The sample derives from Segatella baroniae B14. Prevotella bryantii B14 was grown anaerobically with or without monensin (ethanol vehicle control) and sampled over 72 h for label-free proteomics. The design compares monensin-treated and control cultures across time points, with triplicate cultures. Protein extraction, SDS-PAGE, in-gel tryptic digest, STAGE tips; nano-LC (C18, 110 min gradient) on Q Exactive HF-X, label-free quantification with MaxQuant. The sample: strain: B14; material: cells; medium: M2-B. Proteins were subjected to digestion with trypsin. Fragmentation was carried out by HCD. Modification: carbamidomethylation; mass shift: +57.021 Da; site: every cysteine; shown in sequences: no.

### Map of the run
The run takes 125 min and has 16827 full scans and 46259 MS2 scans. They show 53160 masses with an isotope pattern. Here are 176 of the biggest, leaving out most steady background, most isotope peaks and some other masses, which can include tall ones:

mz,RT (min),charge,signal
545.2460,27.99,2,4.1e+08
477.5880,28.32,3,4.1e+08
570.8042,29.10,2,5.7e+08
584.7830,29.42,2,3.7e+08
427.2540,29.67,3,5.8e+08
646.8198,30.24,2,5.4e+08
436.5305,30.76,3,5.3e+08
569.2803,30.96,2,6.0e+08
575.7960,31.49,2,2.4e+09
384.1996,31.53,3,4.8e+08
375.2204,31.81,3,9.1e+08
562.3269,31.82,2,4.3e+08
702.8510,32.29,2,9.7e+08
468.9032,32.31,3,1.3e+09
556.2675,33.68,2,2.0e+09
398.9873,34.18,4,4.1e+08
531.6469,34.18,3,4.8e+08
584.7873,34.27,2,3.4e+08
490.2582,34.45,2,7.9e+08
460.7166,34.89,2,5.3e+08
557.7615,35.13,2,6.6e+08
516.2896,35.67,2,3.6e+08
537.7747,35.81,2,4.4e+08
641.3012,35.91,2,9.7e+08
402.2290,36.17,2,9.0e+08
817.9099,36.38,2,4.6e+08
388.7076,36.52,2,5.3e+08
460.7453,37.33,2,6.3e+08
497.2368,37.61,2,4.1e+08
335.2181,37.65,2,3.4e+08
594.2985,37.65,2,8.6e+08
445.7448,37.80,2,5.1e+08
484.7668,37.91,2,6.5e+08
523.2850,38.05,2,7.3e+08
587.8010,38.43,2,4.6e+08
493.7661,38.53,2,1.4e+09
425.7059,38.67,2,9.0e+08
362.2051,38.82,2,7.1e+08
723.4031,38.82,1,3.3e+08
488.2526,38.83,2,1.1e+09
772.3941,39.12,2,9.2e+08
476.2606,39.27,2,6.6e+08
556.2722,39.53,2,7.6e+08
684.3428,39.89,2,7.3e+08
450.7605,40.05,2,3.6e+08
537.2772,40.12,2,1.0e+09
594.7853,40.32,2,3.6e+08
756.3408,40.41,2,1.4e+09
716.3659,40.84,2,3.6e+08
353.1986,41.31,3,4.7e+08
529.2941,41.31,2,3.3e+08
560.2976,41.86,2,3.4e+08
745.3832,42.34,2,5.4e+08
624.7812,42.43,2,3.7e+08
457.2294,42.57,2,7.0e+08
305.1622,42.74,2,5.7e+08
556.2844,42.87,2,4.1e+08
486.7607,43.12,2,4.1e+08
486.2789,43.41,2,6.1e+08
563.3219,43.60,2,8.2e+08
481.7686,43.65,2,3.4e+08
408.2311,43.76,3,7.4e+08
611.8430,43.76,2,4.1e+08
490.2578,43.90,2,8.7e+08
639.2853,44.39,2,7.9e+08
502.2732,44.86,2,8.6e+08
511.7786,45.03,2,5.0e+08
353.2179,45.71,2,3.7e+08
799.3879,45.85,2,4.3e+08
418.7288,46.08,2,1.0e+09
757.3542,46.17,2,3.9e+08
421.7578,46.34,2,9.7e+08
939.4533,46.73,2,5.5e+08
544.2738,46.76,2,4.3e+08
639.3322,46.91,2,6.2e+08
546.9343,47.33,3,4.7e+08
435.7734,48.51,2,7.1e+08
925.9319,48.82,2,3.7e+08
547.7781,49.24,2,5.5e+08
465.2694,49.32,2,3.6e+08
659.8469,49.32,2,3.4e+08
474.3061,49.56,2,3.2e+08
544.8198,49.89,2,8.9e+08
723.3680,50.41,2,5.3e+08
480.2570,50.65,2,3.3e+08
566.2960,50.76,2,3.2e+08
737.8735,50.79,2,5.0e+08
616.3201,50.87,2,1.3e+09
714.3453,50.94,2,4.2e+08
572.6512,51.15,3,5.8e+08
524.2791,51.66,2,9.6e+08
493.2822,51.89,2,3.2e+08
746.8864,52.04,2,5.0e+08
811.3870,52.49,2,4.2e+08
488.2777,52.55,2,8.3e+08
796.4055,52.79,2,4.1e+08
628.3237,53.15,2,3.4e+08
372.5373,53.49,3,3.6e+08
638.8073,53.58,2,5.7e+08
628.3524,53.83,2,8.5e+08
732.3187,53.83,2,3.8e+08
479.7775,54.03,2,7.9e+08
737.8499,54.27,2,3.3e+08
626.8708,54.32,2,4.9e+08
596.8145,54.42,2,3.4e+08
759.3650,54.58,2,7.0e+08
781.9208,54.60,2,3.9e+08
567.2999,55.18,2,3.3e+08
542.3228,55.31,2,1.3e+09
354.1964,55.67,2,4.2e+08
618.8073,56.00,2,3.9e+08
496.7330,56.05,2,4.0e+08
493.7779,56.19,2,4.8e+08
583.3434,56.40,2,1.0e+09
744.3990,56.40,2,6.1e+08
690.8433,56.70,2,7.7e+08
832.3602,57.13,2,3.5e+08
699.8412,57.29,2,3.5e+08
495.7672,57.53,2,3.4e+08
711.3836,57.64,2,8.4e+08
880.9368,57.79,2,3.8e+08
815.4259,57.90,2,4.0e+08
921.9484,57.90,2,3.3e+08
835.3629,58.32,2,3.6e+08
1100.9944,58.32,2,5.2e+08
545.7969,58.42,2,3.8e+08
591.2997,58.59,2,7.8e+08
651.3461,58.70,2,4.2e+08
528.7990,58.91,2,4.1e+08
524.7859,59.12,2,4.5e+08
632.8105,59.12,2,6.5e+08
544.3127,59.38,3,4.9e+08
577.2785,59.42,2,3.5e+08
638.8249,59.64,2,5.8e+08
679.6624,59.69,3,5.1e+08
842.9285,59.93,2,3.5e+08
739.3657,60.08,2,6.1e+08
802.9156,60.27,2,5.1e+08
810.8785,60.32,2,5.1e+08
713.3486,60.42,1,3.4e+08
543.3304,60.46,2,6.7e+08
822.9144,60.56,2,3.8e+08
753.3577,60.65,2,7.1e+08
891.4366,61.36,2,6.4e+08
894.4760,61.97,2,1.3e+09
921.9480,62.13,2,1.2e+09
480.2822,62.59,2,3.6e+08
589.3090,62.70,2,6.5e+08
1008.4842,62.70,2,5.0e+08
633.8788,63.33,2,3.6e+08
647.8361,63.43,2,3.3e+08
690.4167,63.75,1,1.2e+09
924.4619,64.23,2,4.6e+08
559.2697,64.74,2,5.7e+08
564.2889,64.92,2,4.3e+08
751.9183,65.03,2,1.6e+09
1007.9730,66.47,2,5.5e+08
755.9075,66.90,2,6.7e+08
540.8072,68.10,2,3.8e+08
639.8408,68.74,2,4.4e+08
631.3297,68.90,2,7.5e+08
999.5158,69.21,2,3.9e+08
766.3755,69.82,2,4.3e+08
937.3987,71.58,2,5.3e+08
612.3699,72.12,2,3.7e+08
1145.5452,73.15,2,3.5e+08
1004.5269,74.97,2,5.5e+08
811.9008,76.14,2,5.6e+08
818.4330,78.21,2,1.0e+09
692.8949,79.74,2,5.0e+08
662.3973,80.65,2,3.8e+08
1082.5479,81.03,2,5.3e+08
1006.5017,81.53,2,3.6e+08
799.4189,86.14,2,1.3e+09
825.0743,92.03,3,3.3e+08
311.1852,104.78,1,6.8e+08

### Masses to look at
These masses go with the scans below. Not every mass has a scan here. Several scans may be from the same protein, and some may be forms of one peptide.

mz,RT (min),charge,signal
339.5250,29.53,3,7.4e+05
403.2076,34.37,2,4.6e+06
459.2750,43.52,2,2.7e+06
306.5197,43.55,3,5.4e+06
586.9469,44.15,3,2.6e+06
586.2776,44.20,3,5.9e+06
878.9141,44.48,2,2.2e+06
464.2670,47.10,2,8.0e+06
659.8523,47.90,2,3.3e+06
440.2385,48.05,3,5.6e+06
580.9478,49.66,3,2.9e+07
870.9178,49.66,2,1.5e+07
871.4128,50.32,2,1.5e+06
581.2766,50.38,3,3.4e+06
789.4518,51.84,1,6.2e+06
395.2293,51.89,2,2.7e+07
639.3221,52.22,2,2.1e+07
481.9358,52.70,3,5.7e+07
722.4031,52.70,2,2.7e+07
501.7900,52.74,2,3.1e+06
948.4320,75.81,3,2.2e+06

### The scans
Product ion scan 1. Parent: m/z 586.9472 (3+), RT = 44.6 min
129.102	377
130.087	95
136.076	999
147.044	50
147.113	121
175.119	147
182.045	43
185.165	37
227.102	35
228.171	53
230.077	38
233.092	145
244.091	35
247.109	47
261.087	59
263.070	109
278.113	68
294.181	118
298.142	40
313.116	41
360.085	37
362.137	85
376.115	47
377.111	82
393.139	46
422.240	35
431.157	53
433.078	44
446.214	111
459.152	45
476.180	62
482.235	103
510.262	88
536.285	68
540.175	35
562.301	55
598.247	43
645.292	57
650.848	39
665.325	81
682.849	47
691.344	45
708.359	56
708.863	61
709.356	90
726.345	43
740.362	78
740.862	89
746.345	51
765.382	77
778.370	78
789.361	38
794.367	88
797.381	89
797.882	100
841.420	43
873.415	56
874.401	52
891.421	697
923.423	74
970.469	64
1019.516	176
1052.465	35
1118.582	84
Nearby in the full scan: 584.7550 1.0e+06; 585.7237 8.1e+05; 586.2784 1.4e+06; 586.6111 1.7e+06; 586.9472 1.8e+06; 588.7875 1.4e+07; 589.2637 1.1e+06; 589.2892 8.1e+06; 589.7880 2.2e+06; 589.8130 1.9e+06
Labelled peaks: 129.102: y1-18; 130.087: y1-17; 136.076: imm(Y); 147.113: y1; 227.102: internal-PE; 228.171: internal-VK; 230.077: internal-ND; 244.091: internal-EN; 247.109: internal-M[Oxidation]V; 261.087: b2-17; 263.070: internal-DM[Oxidation]; 278.113: b2; 294.181: y2; 362.137: internal-DM[Oxidation]V; 376.115: b3-17; 377.111: internal-NDM[Oxidation]; 393.139: b3; 422.240: y4; 446.214: y8^2; 476.180: b4-64; 482.235: b8^2; 510.262: y9^2; 536.285: y5; 540.175: b4; 598.247: internal-PEENGA; 650.848: y12-64^2; 665.325: y6; 682.849: y12^2; 708.359: y13-64^2; 708.863: y13-64^2+i; 740.362: y13^2; 740.862: y13^2+i; 765.382: y14-64^2; 794.367: y7; 797.381: y14^2; 797.882: y14^2+i; 873.415: y8-18; 874.401: y8-17; 891.421: y8; 1019.516: y9; 1118.582: y10
ID: YNDM[Oxidation]VVKPEENGAFK at M+2
Conf.: confident, 99%
Competing matches: none

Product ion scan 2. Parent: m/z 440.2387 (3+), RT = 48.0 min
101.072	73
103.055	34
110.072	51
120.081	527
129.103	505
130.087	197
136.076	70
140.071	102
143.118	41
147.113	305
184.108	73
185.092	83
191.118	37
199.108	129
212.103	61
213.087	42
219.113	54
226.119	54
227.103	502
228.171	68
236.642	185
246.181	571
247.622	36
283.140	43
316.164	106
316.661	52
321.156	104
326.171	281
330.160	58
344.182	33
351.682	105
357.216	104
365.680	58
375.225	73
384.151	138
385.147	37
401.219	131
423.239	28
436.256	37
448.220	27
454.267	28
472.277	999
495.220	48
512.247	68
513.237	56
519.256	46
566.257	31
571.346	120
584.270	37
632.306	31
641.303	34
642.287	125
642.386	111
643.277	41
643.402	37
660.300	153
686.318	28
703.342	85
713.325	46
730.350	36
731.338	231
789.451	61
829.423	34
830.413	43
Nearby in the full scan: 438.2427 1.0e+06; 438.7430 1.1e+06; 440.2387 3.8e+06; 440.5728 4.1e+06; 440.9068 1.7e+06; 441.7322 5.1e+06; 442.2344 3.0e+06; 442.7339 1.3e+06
Labelled peaks: 101.072: a1; 120.081: imm(F); 129.103: y1-18; 130.087: y1-17; 147.113: y1; 191.118: internal-FA-28; 199.108: internal-PE-28; 212.103: b2-18; 213.087: b2-17; 219.113: internal-FA; 227.103: internal-PE; 228.171: y2-18; 236.642: y4^2; 246.181: y2; 326.171: internal-VPE; 330.160: b6-18^2; 357.216: y3-18; 365.680: b7-18^2; 375.225: y3; 384.151: b4-18; 448.220: internal-GDKF; 454.267: y4-18; 472.277: y4; 512.247: b5-18; 571.346: y5; 642.386: y6; 660.300: b6-17; 730.350: b7-18; 731.338: b7-17; 789.451: y7; 829.423: b8-18; 830.413: b8-17
ID: QTGDKFAVPEVK
Conf.: confident, 99%
Competing matches: none

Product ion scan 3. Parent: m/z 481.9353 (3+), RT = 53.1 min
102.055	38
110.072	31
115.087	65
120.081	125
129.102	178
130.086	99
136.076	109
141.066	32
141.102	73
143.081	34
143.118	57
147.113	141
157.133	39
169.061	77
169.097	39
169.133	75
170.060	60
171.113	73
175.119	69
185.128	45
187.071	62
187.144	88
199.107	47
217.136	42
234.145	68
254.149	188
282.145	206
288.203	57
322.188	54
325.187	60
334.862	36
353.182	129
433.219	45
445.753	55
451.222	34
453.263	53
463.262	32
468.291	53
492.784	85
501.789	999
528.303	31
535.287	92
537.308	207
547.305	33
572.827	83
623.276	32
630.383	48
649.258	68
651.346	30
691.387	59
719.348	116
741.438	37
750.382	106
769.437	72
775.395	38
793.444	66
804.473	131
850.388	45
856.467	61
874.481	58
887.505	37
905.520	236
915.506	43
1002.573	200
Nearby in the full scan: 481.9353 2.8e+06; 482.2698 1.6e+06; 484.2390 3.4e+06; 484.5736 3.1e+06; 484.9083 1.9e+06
Labelled peaks: 102.055: a1; 115.087: internal-AA-28; 120.081: imm(F); 129.102: y1-18; 130.086: y1-17; 141.102: internal-AP-28; 143.081: internal-AA; 143.118: internal-GI-28; 147.113: y1; 157.133: internal-IA-28; 169.061: b2-18; 169.097: internal-AP; 171.113: internal-GI; 185.128: internal-IA; 187.071: b2; 199.107: internal-PT; 234.145: y2; 282.145: b3-18; 353.182: b4-18; 453.263: y8^2; 468.291: internal-PTIR; 492.784: y9-18^2; 501.789: y9^2; 528.303: y10-18^2; 535.287: y5; 537.308: y10^2; 572.827: y11^2; 691.387: y6; 804.473: y7; 887.505: y8-18; 905.520: y8; 1002.573: y9
ID: EGIAAPTIRPGFSK
Conf.: confident, 99%
Competing matches: none

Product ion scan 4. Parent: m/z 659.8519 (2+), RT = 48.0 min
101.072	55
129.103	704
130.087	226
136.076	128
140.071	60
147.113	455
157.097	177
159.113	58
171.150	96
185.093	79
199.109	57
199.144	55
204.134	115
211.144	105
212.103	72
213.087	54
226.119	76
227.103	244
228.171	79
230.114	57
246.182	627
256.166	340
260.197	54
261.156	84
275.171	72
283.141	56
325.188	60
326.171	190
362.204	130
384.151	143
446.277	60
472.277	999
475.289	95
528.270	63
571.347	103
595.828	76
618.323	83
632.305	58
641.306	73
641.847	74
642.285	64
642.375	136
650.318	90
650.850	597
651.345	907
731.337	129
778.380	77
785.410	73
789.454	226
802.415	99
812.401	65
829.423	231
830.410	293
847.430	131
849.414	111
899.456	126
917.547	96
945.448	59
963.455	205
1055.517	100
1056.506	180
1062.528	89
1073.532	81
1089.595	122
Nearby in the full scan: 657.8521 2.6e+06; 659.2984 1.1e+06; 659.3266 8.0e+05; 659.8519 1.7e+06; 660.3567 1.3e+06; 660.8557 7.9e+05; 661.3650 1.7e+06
The same neutral mass as scan 2, in a different charge state and at about the same time. Recurring here: scan 2's y1, y2, y4, y5 and y7.
Labelled peaks: 101.072: a1; 129.103: y1-18; 130.087: y1-17; 147.113: y1; 199.109: internal-PE-28; 212.103: b2-18; 213.087: b2-17; 227.103: internal-PE; 228.171: y2-18; 230.114: b2; 246.182: y2; 326.171: internal-VPE; 384.151: b4-18; 446.277: internal-KFAV; 472.277: y4; 571.347: y5; 595.828: y11^2; 650.850: precursor-18^2; 651.345: precursor-17^2; 731.337: b7-17; 789.454: y7; 829.423: b8-18; 830.410: b8-17; 847.430: b8; 917.547: y8; 1055.517: b10-18; 1056.506: b10-17; 1073.532: b10; 1089.595: y10
ID: QTGDKFAVPEVK
Conf.: confident, 99%
Competing matches: none

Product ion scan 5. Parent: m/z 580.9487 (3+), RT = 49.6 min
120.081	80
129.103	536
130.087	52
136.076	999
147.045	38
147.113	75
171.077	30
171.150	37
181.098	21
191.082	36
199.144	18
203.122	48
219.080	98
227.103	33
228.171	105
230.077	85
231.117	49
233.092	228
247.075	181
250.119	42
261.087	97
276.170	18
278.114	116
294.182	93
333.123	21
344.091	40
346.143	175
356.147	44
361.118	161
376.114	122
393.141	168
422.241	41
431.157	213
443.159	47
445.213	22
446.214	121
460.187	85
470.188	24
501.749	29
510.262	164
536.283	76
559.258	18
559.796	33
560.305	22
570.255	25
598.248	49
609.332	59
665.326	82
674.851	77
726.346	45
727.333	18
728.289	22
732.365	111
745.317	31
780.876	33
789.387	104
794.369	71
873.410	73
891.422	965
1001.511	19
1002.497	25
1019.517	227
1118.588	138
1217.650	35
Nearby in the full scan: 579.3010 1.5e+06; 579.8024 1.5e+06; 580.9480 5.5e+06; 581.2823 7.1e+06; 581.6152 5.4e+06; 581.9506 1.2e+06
Labelled peaks: 120.081: imm(F); 129.103: y1-18; 130.087: y1-17; 136.076: imm(Y); 147.113: y1; 171.150: internal-VV-28; 199.144: internal-VV; 203.122: internal-MV-28; 219.080: internal-DM-28; 227.103: internal-PE; 228.171: internal-VK; 230.077: internal-ND; 231.117: internal-MV; 247.075: internal-DM; 250.119: a2; 261.087: b2-17; 276.170: y2-18; 278.114: b2; 294.182: y2; 346.143: internal-DMV; 356.147: internal-PEE; 361.118: internal-NDM; 376.114: b3-17; 393.141: b3; 422.241: y4; 445.213: internal-DMVV; 446.214: y8^2; 460.187: internal-NDMV; 470.188: internal-PEEN; 501.749: y9-17^2; 510.262: y9^2; 536.283: y5; 559.796: y10^2; 598.248: internal-PEENGA; 609.332: y11^2; 665.326: y6; 674.851: y12^2; 732.365: y13^2; 780.876: y14-17^2; 789.387: y14^2; 794.369: y7; 873.410: y8-18; 891.422: y8; 1001.511: y9-18; 1002.497: y9-17; 1019.517: y9; 1118.588: y10; 1217.650: y11
ID: YNDMVVKPEENGAFK
Conf.: confident, 99%
Competing matches: none

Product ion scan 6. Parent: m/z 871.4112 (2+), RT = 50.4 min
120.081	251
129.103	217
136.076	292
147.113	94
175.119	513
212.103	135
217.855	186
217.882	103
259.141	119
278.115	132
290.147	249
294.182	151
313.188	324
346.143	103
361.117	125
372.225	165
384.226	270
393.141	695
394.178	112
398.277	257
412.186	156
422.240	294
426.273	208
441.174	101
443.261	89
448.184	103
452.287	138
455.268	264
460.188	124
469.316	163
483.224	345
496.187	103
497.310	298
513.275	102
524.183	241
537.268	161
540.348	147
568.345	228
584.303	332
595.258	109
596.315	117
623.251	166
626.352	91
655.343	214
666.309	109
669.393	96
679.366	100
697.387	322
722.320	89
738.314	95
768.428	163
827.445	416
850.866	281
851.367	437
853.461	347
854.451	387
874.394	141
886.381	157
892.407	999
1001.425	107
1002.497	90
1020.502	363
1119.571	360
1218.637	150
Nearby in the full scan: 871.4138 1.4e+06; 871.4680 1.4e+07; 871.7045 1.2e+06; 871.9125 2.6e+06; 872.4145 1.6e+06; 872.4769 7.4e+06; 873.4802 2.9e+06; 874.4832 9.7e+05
Against scan 5, the neutral mass is about 0.98 Da heavier. The peaks in common include that scan's b2, b3, y1, y2 and y4. Shifted by that mass: scan 5's y5 to 537.268, y6 to 666.309, y8 to 892.407, y9 to 1020.502, y10 to 1119.571.
Labelled peaks: 120.081: imm(F); 129.103: y1-18; 136.076: imm(Y); 147.113: y1; 278.115: b2; 294.182: y2; 346.143: internal-DMV; 361.117: internal-NDM; 393.141: b3; 422.240: y4; 460.188: internal-NDMV; 496.187: a4; 524.183: b4; 537.268: y5; 595.258: a5; 623.251: b5; 666.309: y6; 722.320: b6; 874.394: y8-18; 892.407: y8; 1002.497: y9-18; 1020.502: y9; 1119.571: y10; 1218.637: y11
ID: YNDMVVKPEEN[Deamidated]GAFK
Conf.: confident, 99%
Competing matches: none

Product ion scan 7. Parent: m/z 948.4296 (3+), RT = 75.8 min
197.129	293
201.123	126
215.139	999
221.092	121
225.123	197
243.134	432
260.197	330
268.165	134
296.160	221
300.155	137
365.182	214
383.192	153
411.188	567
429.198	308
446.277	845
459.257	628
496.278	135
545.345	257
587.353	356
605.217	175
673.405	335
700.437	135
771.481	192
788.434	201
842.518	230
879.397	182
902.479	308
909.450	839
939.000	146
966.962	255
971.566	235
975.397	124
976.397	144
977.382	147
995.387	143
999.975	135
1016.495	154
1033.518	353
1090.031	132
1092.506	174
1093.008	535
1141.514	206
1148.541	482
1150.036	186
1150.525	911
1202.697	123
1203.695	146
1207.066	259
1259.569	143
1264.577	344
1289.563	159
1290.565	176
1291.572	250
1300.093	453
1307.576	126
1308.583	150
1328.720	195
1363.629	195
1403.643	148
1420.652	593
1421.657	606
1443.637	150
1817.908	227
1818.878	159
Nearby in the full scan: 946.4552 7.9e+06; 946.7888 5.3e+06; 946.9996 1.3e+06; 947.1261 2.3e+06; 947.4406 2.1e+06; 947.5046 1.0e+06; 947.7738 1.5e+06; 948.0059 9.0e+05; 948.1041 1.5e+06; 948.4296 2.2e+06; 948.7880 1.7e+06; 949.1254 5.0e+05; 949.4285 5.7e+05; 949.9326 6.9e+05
Labelled peaks: nothing assigned
ID: unassigned

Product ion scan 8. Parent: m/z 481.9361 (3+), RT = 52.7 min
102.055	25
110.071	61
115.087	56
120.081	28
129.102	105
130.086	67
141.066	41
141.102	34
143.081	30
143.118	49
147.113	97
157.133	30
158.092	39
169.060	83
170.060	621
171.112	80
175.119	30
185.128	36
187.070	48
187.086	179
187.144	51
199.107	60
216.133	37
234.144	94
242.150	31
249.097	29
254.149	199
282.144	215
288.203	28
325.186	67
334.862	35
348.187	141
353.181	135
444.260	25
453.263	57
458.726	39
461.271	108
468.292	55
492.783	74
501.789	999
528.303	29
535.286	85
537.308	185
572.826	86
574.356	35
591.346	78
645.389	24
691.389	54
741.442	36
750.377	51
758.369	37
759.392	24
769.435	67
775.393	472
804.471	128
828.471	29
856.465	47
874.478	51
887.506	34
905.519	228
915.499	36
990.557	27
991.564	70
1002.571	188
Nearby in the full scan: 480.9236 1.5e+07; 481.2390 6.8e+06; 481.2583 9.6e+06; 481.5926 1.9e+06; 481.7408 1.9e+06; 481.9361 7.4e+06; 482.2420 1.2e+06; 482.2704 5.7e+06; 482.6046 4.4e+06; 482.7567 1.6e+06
Same precursor as scan 3 and at about the same time. Recurring here: that scan's y6, y7, y8, y8^2, y9, y9^2, y10^2 and y11^2.
Labelled peaks: 102.055: a1; 115.087: internal-AA-28; 120.081: imm(F); 129.102: y1-18; 130.086: y1-17; 143.081: internal-AA; 143.118: internal-GI-28; 147.113: y1; 157.133: internal-IA-28; 169.060: b2-18; 171.112: internal-GI; 185.128: internal-IA; 187.070: b2; 199.107: internal-PT; 216.133: y2-18; 234.144: y2; 242.150: internal-GIA; 282.144: b3-18; 353.181: b4-18; 444.260: y8-18^2; 453.263: y8^2; 468.292: internal-PTIR; 492.783: y9-18^2; 501.789: y9^2; 528.303: y10-18^2; 535.286: y5; 537.308: y10^2; 572.826: y11^2; 691.389: y6; 804.471: y7; 887.506: y8-18; 905.519: y8; 1002.571: y9
ID: EGIAAPTIRPGFSK
Conf.: confident, 99%
Competing matches: none
Likely also present: NAQHPFTAIIGGSK, charge 3, m/z 480.92; its peaks: 348.187: y4; 461.271: y5; 574.356: y6; 645.389: y7; 990.557: y10

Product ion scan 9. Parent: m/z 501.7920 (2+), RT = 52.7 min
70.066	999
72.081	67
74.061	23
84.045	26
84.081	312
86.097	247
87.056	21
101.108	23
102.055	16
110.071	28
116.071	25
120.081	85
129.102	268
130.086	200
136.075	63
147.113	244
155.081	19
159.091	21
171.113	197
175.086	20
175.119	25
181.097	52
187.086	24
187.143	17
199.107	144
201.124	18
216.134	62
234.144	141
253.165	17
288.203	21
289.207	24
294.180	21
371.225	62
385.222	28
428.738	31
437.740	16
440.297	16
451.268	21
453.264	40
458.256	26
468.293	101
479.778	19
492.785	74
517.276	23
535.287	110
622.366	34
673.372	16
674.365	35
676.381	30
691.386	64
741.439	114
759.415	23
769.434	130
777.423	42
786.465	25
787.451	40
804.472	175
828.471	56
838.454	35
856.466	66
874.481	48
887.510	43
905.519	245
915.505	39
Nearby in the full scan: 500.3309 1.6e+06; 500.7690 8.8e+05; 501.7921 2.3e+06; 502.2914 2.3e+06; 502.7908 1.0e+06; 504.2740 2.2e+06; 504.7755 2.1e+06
Against scan 3, this peptide measures about 441.21 Da lighter. Shared peaks include that scan's y1, y2, y5, y6, y7, y8 and y8^2.
Labelled peaks: 70.066: imm(P); 74.061: imm(T); 84.081: imm(K-17); 86.097: imm(L/I); 101.108: imm(K); 120.081: imm(F); 129.102: y1-18; 130.086: y1-17; 147.113: y1; 155.081: internal-PG; 171.113: a2; 181.097: b2-18; 199.107: b2; 216.134: y2-18; 234.144: y2; 294.180: b3-18; 385.222: b7^2; 428.738: b8^2; 440.297: a4; 451.268: b4-17; 453.264: y8^2; 468.293: b4; 492.785: precursor-18^2; 517.276: y5-18; 535.287: y5; 622.366: b6; 673.372: y6-18; 674.365: y6-17; 691.386: y6; 741.439: a7; 769.434: b7; 786.465: y7-18; 787.451: y7-17; 804.472: y7; 828.471: a8; 838.454: b8-18; 856.466: b8; 887.510: y8-18; 905.519: y8
ID: PTIRPGFSK
Conf.: confident, 99%
Competing matches: none

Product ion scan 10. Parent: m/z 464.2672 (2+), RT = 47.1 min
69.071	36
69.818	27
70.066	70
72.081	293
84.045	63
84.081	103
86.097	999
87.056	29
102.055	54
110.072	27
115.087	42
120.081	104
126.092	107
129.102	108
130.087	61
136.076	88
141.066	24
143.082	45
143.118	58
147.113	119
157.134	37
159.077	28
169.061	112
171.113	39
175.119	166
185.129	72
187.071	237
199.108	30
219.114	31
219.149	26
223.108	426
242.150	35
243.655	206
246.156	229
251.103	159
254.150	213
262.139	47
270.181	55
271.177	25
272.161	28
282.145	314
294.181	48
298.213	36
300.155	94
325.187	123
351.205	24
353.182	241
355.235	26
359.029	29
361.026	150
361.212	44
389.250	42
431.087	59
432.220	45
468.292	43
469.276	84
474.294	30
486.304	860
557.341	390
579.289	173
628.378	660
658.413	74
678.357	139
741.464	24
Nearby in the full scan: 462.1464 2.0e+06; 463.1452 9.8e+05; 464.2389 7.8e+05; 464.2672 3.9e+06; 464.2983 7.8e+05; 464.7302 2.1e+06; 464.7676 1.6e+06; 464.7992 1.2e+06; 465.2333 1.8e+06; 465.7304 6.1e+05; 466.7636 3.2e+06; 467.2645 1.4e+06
Relative to scan 3, the neutral mass is about 516.26 Da lighter. Shared peaks include that scan's b2. Moved by the same mass, divided by the ion's charge: that scan's y6 to 175.119 (y1 here), y8 to 389.250 (y3 here), y9 to 486.304 (y4 here), y9^2 to 243.655 (y4^2 here).
Labelled peaks: 70.066: imm(P); 84.045: imm(E-18); 86.097: imm(L/I); 102.055: a1; 115.087: internal-AA-28; 143.082: internal-AA; 143.118: internal-GI-28; 157.134: internal-IA-28; 159.077: a2; 169.061: b2-18; 171.113: internal-GI; 175.119: y1; 185.129: internal-IA; 187.071: b2; 199.108: internal-PT; 242.150: internal-GIA; 243.655: y4^2; 271.177: y2-17; 272.161: a3; 282.145: b3-18; 300.155: b3; 353.182: b4-18; 389.250: y3; 468.292: y4-18; 469.276: y4-17; 486.304: y4; 557.341: y5; 628.378: y6; 741.464: y7
ID: EGIAAPTIR
Conf.: confident, 99%
Competing matches: none

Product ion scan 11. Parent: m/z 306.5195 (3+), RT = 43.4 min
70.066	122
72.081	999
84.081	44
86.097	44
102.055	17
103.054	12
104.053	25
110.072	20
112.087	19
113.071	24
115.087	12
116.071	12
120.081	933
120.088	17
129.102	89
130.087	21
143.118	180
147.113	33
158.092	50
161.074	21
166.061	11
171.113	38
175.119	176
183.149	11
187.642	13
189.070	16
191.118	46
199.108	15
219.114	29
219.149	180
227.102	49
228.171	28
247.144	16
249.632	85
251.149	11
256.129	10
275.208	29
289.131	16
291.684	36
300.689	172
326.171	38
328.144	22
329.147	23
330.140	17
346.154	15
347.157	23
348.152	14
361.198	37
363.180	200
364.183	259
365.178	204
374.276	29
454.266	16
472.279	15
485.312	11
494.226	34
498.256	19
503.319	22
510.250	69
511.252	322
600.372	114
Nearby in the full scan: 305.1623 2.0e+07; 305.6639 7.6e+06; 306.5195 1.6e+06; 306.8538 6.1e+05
Labelled peaks: 70.066: imm(P); 72.081: imm(V); 84.081: imm(K-17); 102.055: imm(E); 120.081: imm(F); 129.102: y1-18; 130.087: y1-17; 143.118: internal-AV-28; 147.113: y1; 171.113: internal-AV; 187.642: y3^2; 191.118: a2; 199.108: internal-PE-28; 219.114: b2; 227.102: internal-PE; 228.171: internal-VK; 275.208: y2; 291.684: y5-18^2; 300.689: y5^2; 326.171: internal-VPE; 374.276: y3; 454.266: internal-PEVK; 485.312: y4-18; 503.319: y4; 600.372: y5
ID: FAVPEVKK
Conf.: confident, 99%
Competing matches: none

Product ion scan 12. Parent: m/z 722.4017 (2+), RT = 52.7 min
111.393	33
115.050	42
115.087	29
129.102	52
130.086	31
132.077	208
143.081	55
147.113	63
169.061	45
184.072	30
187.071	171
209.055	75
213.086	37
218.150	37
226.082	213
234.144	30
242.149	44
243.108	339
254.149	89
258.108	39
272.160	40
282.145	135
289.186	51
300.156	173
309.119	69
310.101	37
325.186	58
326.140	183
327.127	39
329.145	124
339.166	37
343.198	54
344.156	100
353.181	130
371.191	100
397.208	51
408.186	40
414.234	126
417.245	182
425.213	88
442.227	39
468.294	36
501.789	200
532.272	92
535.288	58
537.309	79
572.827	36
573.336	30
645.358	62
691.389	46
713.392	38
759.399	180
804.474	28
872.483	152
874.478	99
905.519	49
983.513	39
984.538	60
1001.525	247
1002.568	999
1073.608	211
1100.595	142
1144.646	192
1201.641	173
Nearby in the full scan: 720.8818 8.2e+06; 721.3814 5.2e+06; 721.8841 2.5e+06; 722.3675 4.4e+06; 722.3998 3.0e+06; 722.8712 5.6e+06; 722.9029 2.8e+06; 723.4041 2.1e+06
The same neutral mass as scan 8, in a different charge state and at about the same time. Shared peaks include that scan's y5, y6, y7, y8, y9, y9^2, y10^2 and y11^2.
Labelled peaks: 115.087: internal-AA-28; 129.102: y1-18; 130.086: y1-17; 143.081: internal-AA; 147.113: y1; 169.061: b2-18; 187.071: b2; 234.144: y2; 242.149: internal-GIA; 272.160: a3; 282.145: b3-18; 300.156: b3; 343.198: a4; 353.181: b4-18; 371.191: b4; 414.234: a5; 442.227: b5; 468.294: internal-PTIR; 501.789: y9^2; 535.288: y5; 537.309: y10^2; 572.827: y11^2; 691.389: y6; 713.392: precursor-18^2; 804.474: y7; 905.519: y8; 1002.568: y9; 1073.608: y10; 1144.646: y11
ID: EGIAAPTIRPGFSK
Conf.: confident, 99%
Competing matches: none
Likely also present: NQTVEINLDGAAAK, charge 2, m/z 722.37; its peaks: 218.150: y2; 243.108: b2; 289.186: y3; 344.156: b3; 417.245: y5; 532.272: y6; 645.358: y7; 759.399: y8; 872.483: y9; 1001.525: y10; 1100.595: y11; 1201.641: y12

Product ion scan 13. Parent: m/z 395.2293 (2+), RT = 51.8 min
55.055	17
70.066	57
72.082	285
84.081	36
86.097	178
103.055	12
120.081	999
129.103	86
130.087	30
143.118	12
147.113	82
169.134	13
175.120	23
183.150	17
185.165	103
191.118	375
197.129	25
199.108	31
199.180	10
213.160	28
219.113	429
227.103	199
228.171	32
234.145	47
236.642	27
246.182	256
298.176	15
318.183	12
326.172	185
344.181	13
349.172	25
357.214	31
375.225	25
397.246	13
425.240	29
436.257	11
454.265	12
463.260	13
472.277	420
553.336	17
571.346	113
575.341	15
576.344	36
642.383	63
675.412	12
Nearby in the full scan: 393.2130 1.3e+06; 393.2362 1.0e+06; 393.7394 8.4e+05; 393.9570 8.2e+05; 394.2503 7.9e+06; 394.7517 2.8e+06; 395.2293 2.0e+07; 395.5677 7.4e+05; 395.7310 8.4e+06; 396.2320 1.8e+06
Relative to scan 11, this peptide measures about 128.09 Da lighter. Recurring here: that scan's b2 and y1. Shifted by that mass, divided by the ion's charge: that scan's y3 to 246.182 (y2 here), y4 to 375.225 (y3 here), y5 to 472.277 (y4 here), y5^2 to 236.642 (y4^2 here).
Labelled peaks: 70.066: imm(P); 72.082: imm(V); 84.081: imm(K-17); 120.081: imm(F); 129.103: y1-18; 130.087: y1-17; 147.113: y1; 169.134: internal-VP-28; 191.118: a2; 197.129: internal-VP; 199.108: internal-PE-28; 219.113: b2; 227.103: internal-PE; 228.171: y2-18; 236.642: y4^2; 246.182: y2; 318.183: b3; 326.172: internal-VPE; 357.214: y3-18; 375.225: y3; 425.240: internal-VPEV; 454.265: y4-18; 472.277: y4; 553.336: y5-18; 571.346: y5; 642.383: y6
ID: FAVPEVK
Conf.: confident, 99%
Competing matches: none

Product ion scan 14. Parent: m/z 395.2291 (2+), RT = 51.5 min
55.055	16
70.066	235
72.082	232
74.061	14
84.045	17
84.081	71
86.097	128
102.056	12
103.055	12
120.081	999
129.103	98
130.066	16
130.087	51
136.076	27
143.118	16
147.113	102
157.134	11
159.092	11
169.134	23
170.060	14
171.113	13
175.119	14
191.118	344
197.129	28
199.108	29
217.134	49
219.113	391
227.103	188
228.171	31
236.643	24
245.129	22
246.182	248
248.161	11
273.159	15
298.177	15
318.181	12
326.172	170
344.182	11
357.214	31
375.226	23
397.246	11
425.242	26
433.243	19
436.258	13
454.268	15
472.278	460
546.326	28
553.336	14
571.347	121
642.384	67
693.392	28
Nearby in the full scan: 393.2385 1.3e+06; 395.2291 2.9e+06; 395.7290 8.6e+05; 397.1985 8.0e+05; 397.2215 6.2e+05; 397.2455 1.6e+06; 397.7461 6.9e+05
The same precursor as scan 13 and at about the same time. The peaks in common include that scan's b3, y1, y2, y3, y4, y4^2, y5 and y6.
Labelled peaks: 70.066: imm(P); 72.082: imm(V); 84.045: imm(E-18); 84.081: imm(K-17); 102.056: imm(E); 120.081: imm(F); 129.103: y1-18; 130.087: y1-17; 143.118: internal-AV-28; 147.113: y1; 169.134: internal-VP-28; 171.113: internal-AV; 191.118: a2; 197.129: internal-VP; 199.108: internal-PE-28; 219.113: b2; 227.103: internal-PE; 228.171: y2-18; 236.643: y4^2; 246.182: y2; 318.181: b3; 326.172: internal-VPE; 357.214: y3-18; 375.226: y3; 425.242: internal-VPEV; 454.268: y4-18; 472.278: y4; 553.336: y5-18; 571.347: y5; 642.384: y6
ID: FAVPEVK
Conf.: confident, 99%
Competing matches: none

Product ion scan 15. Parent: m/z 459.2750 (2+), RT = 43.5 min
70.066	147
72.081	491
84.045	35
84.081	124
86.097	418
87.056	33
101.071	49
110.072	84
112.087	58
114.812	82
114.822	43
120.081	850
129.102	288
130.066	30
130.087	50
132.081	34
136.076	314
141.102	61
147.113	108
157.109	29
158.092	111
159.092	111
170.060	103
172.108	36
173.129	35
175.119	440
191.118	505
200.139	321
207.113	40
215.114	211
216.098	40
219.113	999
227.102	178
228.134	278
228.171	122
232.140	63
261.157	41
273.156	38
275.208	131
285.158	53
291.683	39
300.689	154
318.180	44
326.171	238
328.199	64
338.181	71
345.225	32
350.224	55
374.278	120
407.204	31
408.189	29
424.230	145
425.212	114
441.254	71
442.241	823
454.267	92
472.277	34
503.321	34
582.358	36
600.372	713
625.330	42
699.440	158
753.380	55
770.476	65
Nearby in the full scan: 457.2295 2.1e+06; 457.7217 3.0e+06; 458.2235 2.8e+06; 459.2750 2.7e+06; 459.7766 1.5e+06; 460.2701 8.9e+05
Same neutral mass as scan 11, in a different charge state and at about the same time. Shared peaks include scan 11's b2, y1, y2, y3, y4, y5 and y5^2.
Labelled peaks: 70.066: imm(P); 72.081: imm(V); 84.045: imm(E-18); 84.081: imm(K-17); 120.081: imm(F); 129.102: y1-18; 130.087: y1-17; 147.113: y1; 191.118: a2; 219.113: b2; 227.102: internal-PE; 228.171: internal-VK; 275.208: y2; 291.683: y5-18^2; 300.689: y5^2; 318.180: b3; 326.171: internal-VPE; 350.224: y6^2; 374.278: y3; 454.267: internal-PEVK; 503.321: y4; 582.358: y5-18; 600.372: y5; 625.330: b6-18; 699.440: y6; 770.476: y7
ID: FAVPEVKK
Conf.: confident, 99%
Competing matches: none

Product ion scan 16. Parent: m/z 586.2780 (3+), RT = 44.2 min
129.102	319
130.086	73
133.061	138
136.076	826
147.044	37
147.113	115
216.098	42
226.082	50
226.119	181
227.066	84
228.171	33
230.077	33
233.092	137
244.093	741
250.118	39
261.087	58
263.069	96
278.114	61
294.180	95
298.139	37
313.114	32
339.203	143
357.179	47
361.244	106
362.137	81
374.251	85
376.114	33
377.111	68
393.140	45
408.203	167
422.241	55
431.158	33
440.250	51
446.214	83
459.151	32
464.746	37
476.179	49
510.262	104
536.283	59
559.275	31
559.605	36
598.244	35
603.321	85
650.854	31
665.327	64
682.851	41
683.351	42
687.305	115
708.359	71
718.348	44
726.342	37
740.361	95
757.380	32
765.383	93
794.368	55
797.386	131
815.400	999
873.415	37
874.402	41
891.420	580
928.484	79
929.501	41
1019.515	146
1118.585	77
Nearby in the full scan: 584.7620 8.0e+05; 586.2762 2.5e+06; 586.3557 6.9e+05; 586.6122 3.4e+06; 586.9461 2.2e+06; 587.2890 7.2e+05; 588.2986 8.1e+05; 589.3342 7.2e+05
Compared with scan 5, the neutral mass is about 15.99 Da heavier. Recurring here: scan 5's y5, y6, y7, y8, y8^2, y9, y9^2 and y10. Moved by the same mass, divided by the ion's charge: scan 5's y12^2 to 682.851, y13^2 to 740.361, y14^2 to 797.386.
Labelled peaks: 129.102: y1-18; 130.086: y1-17; 136.076: imm(Y); 147.113: y1; 250.118: a2; 261.087: b2-17; 278.114: b2; 294.180: y2; 362.137: internal-DM[Oxidation]V; 376.114: b3-17; 377.111: internal-NDM[Oxidation]; 393.140: b3; 422.241: y4; 446.214: y8^2; 476.179: b4-64; 510.262: y9^2; 536.283: y5; 598.244: internal-PEENGA; 665.327: y6; 682.851: y12^2; 683.351: y12^2+i; 708.359: y13-64^2; 740.361: y13^2; 765.383: y14-64^2; 794.368: y7; 797.386: y14^2; 873.415: y8-18; 874.402: y8-17; 891.420: y8; 1019.515: y9; 1118.585: y10
ID: YNDM[Oxidation]VVKPEENGAFK
Conf.: confident, 99%
Competing matches: none

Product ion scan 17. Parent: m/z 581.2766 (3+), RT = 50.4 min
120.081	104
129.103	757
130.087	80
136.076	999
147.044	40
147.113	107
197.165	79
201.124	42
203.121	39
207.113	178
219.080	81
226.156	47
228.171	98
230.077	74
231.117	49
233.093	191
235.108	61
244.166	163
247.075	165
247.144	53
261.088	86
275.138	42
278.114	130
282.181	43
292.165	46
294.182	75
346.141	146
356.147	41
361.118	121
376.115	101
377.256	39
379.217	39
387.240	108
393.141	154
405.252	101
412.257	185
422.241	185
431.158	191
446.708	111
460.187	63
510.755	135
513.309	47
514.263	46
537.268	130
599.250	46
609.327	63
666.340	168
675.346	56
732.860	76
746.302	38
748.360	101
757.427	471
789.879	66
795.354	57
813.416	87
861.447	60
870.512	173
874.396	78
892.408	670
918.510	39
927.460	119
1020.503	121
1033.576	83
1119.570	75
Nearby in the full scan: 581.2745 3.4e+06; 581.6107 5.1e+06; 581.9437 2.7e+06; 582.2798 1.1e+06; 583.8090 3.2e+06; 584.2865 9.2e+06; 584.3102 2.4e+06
Same neutral mass as scan 6, in a different charge state and at about the same time. The peaks in common include that scan's b3, y1, y2, y4, y5, y8, y9 and y10.
Labelled peaks: 120.081: imm(F); 129.103: y1-18; 130.087: y1-17; 136.076: imm(Y); 147.113: y1; 203.121: internal-MV-28; 219.080: internal-DM-28; 226.156: internal-KP; 228.171: internal-VK; 230.077: internal-ND; 231.117: internal-MV; 247.075: internal-DM; 261.088: b2-17; 278.114: b2; 294.182: y2; 346.141: internal-DMV; 356.147: internal-PEE; 361.118: internal-NDM; 376.115: b3-17; 393.141: b3; 422.241: y4; 446.708: y8^2; 460.187: internal-NDMV; 510.755: y9^2; 537.268: y5; 666.340: y12-18^2; 675.346: y12^2; 732.860: y13^2; 789.879: y14^2; 795.354: y7; 874.396: y8-18; 892.408: y8; 1020.503: y9; 1119.570: y10
ID: YNDMVVKPEEN[Deamidated]GAFK
Conf.: confident, 99%
Competing matches: none

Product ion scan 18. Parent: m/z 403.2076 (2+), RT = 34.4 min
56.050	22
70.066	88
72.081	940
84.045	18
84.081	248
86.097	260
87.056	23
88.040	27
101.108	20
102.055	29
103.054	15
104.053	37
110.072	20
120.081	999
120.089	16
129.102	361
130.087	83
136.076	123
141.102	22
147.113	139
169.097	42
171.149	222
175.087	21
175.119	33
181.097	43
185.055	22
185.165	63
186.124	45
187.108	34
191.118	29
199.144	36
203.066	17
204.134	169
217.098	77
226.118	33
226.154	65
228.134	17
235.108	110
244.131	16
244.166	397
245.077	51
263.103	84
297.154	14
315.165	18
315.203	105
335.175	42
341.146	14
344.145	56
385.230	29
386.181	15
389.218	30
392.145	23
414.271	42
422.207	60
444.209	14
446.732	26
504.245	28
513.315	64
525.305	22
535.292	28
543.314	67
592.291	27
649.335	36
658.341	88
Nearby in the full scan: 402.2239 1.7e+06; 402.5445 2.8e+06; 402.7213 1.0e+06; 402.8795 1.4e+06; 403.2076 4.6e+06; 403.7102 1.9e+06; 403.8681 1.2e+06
Labelled peaks: 70.066: imm(P); 72.081: imm(V); 84.045: imm(E-18); 84.081: imm(K-17); 88.040: imm(D); 101.108: imm(K); 102.055: imm(E); 120.081: imm(F); 129.102: y1-18; 130.087: y1-17; 141.102: internal-AP-28; 147.113: y1; 169.097: internal-AP; 226.154: y2-18; 235.108: a2; 244.166: y2; 245.077: internal-DE; 263.103: b2; 315.203: y3; 344.145: internal-DEV; 392.145: b3; 414.271: y4; 525.305: y5-18; 543.314: y5; 658.341: y6
ID: FDEVAPK
Conf.: confident, 99%
Competing matches: none

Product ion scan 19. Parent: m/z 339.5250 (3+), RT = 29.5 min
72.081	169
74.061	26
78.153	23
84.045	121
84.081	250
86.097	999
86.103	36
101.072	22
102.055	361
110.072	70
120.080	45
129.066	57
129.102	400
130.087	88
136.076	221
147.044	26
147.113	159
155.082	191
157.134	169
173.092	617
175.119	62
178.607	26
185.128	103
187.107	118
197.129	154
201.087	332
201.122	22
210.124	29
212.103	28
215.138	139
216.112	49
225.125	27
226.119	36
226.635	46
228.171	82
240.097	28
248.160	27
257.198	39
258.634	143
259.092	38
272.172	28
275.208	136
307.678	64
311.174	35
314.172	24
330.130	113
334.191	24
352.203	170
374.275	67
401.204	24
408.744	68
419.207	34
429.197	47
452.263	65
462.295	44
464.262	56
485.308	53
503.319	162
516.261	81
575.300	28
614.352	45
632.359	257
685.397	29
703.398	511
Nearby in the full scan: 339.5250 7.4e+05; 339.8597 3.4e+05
Labelled peaks: 72.081: imm(V); 74.061: y1^2; 84.045: imm(E-18); 84.081: imm(K-17); 86.097: imm(L/I); 102.055: imm(E); 129.102: y1-18; 130.087: y1-17; 147.113: y1; 157.134: internal-IA-28; 173.092: a2; 185.128: internal-IA; 201.087: b2; 228.171: internal-VK; 257.198: y2-18; 259.092: internal-EE; 275.208: y2; 307.678: y5-18^2; 314.172: b3; 330.130: internal-AEE; 352.203: y6^2; 374.275: y3; 408.744: y7^2; 429.197: internal-AEEV; 464.262: y8-18^2; 485.308: y4-18; 503.319: y4; 614.352: y5-18; 632.359: y5; 703.398: y6
ID: AEIAEEVKK
Conf.: confident, 99%
Competing matches: none

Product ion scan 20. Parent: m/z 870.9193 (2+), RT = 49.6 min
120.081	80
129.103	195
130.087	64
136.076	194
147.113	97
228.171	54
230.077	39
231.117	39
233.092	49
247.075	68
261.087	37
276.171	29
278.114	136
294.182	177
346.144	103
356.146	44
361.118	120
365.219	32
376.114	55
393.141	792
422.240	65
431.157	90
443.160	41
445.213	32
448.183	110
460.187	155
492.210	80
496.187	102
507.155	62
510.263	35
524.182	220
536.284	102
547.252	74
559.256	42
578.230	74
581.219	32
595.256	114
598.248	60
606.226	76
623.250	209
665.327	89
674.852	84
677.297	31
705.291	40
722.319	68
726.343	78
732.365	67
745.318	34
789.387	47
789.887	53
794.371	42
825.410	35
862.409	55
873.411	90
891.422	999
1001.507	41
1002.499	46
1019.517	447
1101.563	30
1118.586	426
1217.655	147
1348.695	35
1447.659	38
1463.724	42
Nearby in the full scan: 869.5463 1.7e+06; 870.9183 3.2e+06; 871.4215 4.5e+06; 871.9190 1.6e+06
Same neutral mass as scan 5, in a different charge state and at about the same time. Recurring here: that scan's y8, y9, y9^2, y10, y11, y12^2, y13^2 and y14^2.
Labelled peaks: 120.081: imm(F); 129.103: y1-18; 130.087: y1-17; 136.076: imm(Y); 147.113: y1; 228.171: internal-VK; 230.077: internal-ND; 231.117: internal-MV; 247.075: internal-DM; 261.087: b2-17; 276.171: y2-18; 278.114: b2; 294.182: y2; 346.144: internal-DMV; 356.146: internal-PEE; 361.118: internal-NDM; 365.219: y3; 376.114: b3-17; 393.141: b3; 422.240: y4; 445.213: internal-DMVV; 460.187: internal-NDMV; 496.187: a4; 507.155: b4-17; 510.263: y9^2; 524.182: b4; 536.284: y5; 595.256: a5; 598.248: internal-PEENGA; 606.226: b5-17; 623.250: b5; 665.327: y6; 674.852: y12^2; 705.291: b6-17; 722.319: b6; 732.365: y13^2; 789.387: y14^2; 789.887: y14^2+i; 794.371: y7; 862.409: precursor-17^2; 873.411: y8-18; 891.422: y8; 1001.507: y9-18; 1002.499: y9-17; 1019.517: y9; 1101.563: y10-17; 1118.586: y10; 1217.655: y11; 1348.695: y12; 1447.659: b13; 1463.724: y13
ID: YNDMVVKPEENGAFK
Conf.: confident, 99%
Competing matches: none

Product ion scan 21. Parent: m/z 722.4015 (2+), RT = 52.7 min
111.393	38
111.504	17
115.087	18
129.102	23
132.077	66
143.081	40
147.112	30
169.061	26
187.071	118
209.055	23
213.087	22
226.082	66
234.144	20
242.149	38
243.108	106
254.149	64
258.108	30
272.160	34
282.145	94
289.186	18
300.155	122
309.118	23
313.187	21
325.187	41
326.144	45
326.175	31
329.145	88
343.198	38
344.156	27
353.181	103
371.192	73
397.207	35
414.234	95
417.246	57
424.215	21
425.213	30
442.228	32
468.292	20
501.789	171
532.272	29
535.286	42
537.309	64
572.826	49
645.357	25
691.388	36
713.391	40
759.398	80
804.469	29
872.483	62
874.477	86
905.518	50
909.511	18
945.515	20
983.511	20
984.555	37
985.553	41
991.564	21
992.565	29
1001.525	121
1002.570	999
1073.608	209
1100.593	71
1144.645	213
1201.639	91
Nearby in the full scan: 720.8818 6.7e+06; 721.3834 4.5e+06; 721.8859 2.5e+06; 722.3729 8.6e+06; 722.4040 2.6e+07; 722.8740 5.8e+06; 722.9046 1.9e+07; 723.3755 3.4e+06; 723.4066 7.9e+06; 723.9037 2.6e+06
The same precursor as scan 12 and at about the same time. Shared peaks include that scan's y7, y8, y9, y9^2, y10, y10^2, y11 and y11^2.
Labelled peaks: 115.087: internal-AA-28; 129.102: y1-18; 143.081: internal-AA; 147.112: y1; 169.061: b2-18; 187.071: b2; 234.144: y2; 242.149: internal-GIA; 272.160: a3; 282.145: b3-18; 300.155: b3; 313.187: internal-GIAA; 343.198: a4; 353.181: b4-18; 371.192: b4; 414.234: a5; 424.215: b5-18; 442.228: b5; 468.292: internal-PTIR; 501.789: y9^2; 535.286: y5; 537.309: y10^2; 572.826: y11^2; 691.388: y6; 713.391: precursor-18^2; 804.469: y7; 905.518: y8; 909.511: b9; 984.555: y9-18; 985.553: y9-17; 1002.570: y9; 1073.608: y10; 1144.645: y11
ID: EGIAAPTIRPGFSK
Conf.: confident, 99%
Competing matches: none
Likely also present: NQTVEINLDGAAAK, charge 2, m/z 722.37; its peaks: 243.108: b2; 289.186: y3; 344.156: b3; 417.246: y5; 532.272: y6; 645.357: y7; 759.398: y8; 872.483: y9; 1001.525: y10; 1100.593: y11; 1201.639: y12

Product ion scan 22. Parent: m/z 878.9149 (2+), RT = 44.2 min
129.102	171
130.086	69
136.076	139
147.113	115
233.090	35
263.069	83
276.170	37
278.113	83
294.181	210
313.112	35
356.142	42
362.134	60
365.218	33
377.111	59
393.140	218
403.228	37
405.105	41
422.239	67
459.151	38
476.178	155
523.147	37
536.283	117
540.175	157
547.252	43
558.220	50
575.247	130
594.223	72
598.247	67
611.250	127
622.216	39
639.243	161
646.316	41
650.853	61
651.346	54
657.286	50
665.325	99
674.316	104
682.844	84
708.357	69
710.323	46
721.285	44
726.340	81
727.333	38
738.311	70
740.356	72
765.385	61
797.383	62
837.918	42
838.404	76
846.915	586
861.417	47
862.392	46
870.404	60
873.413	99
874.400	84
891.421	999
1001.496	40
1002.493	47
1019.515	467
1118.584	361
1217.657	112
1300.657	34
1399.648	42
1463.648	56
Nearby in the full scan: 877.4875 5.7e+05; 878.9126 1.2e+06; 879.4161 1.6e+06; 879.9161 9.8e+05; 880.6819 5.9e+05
Same neutral mass as scan 16, at another charge and at about the same time. Recurring here: scan 16's y5, y6, y8, y9, y10, y12^2, y13^2 and y14^2.
Labelled peaks: 129.102: y1-18; 130.086: y1-17; 136.076: imm(Y); 147.113: y1; 263.069: internal-DM[Oxidation]; 276.170: y2-18; 278.113: b2; 294.181: y2; 365.218: y3; 377.111: internal-NDM[Oxidation]; 393.140: b3; 422.239: y4; 476.178: b4-64; 523.147: b4-17; 536.283: y5; 540.175: b4; 575.247: b5-64; 598.247: internal-PEENGA; 611.250: a5; 622.216: b5-17; 639.243: b5; 665.325: y6; 674.316: b6-64; 682.844: y12^2; 708.357: y13-64^2; 721.285: b6-17; 738.311: b6; 740.356: y13^2; 765.385: y14-64^2; 797.383: y14^2; 846.915: precursor-64^2; 870.404: precursor-17^2; 873.413: y8-18; 874.400: y8-17; 891.421: y8; 1001.496: y9-18; 1002.493: y9-17; 1019.515: y9; 1118.584: y10; 1217.657: y11; 1399.648: b13-64; 1463.648: b13
ID: YNDM[Oxidation]VVKPEENGAFK
Conf.: confident, 99%
Competing matches: none

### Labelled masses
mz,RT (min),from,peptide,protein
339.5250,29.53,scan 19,AEIAEEVKK,folD
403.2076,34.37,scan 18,FDEVAPK,folD
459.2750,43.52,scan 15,FAVPEVKK,Dipeptidase (D8DWK5)
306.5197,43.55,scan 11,FAVPEVKK,Dipeptidase (D8DWK5)
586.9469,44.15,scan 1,YNDM[Oxidation]VVKPEENGAFK at M+2,Dipeptidase (D8DWK5)
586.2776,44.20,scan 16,YNDM[Oxidation]VVKPEENGAFK,Dipeptidase (D8DWK5)
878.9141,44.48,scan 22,YNDM[Oxidation]VVKPEENGAFK,Dipeptidase (D8DWK5)
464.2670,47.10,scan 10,EGIAAPTIR,Dipeptidase (D8DWK5)
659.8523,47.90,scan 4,QTGDKFAVPEVK,Dipeptidase (D8DWK5)
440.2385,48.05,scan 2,QTGDKFAVPEVK,Dipeptidase (D8DWK5)
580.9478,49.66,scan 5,YNDMVVKPEENGAFK,Dipeptidase (D8DWK5)
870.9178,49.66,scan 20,YNDMVVKPEENGAFK,Dipeptidase (D8DWK5)
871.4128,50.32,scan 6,YNDMVVKPEEN[Deamidated]GAFK,Dipeptidase (D8DWK5)
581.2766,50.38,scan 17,YNDMVVKPEEN[Deamidated]GAFK,Dipeptidase (D8DWK5)
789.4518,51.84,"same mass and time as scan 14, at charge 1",FAVPEVK,Dipeptidase (D8DWK5)
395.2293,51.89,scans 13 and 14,FAVPEVK,Dipeptidase (D8DWK5)
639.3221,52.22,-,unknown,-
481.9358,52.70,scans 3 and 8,EGIAAPTIRPGFSK,Dipeptidase (D8DWK5)
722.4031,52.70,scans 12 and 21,EGIAAPTIRPGFSK,Dipeptidase (D8DWK5)
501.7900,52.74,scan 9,PTIRPGFSK,Dipeptidase (D8DWK5)
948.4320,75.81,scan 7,unknown,-

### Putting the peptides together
- Scans 1, 2, 3, 4, 5, 6, 8, 9, 10, 11, 12, 13, 14, 15, 16, 17, 20, 21 and 22: 7 peptides of Dipeptidase (PBR_2039, D8DWK5, Segatella baroniae). These scans cover residues 480-494, 498-511 and 520-532 of its 532 residues.
- Scans 18 and 19: 2 peptides of Bifunctional protein FolD (folD, D8DZD5, Segatella baroniae). These scans cover residues 15-23 and 253-259 of its 292 residues.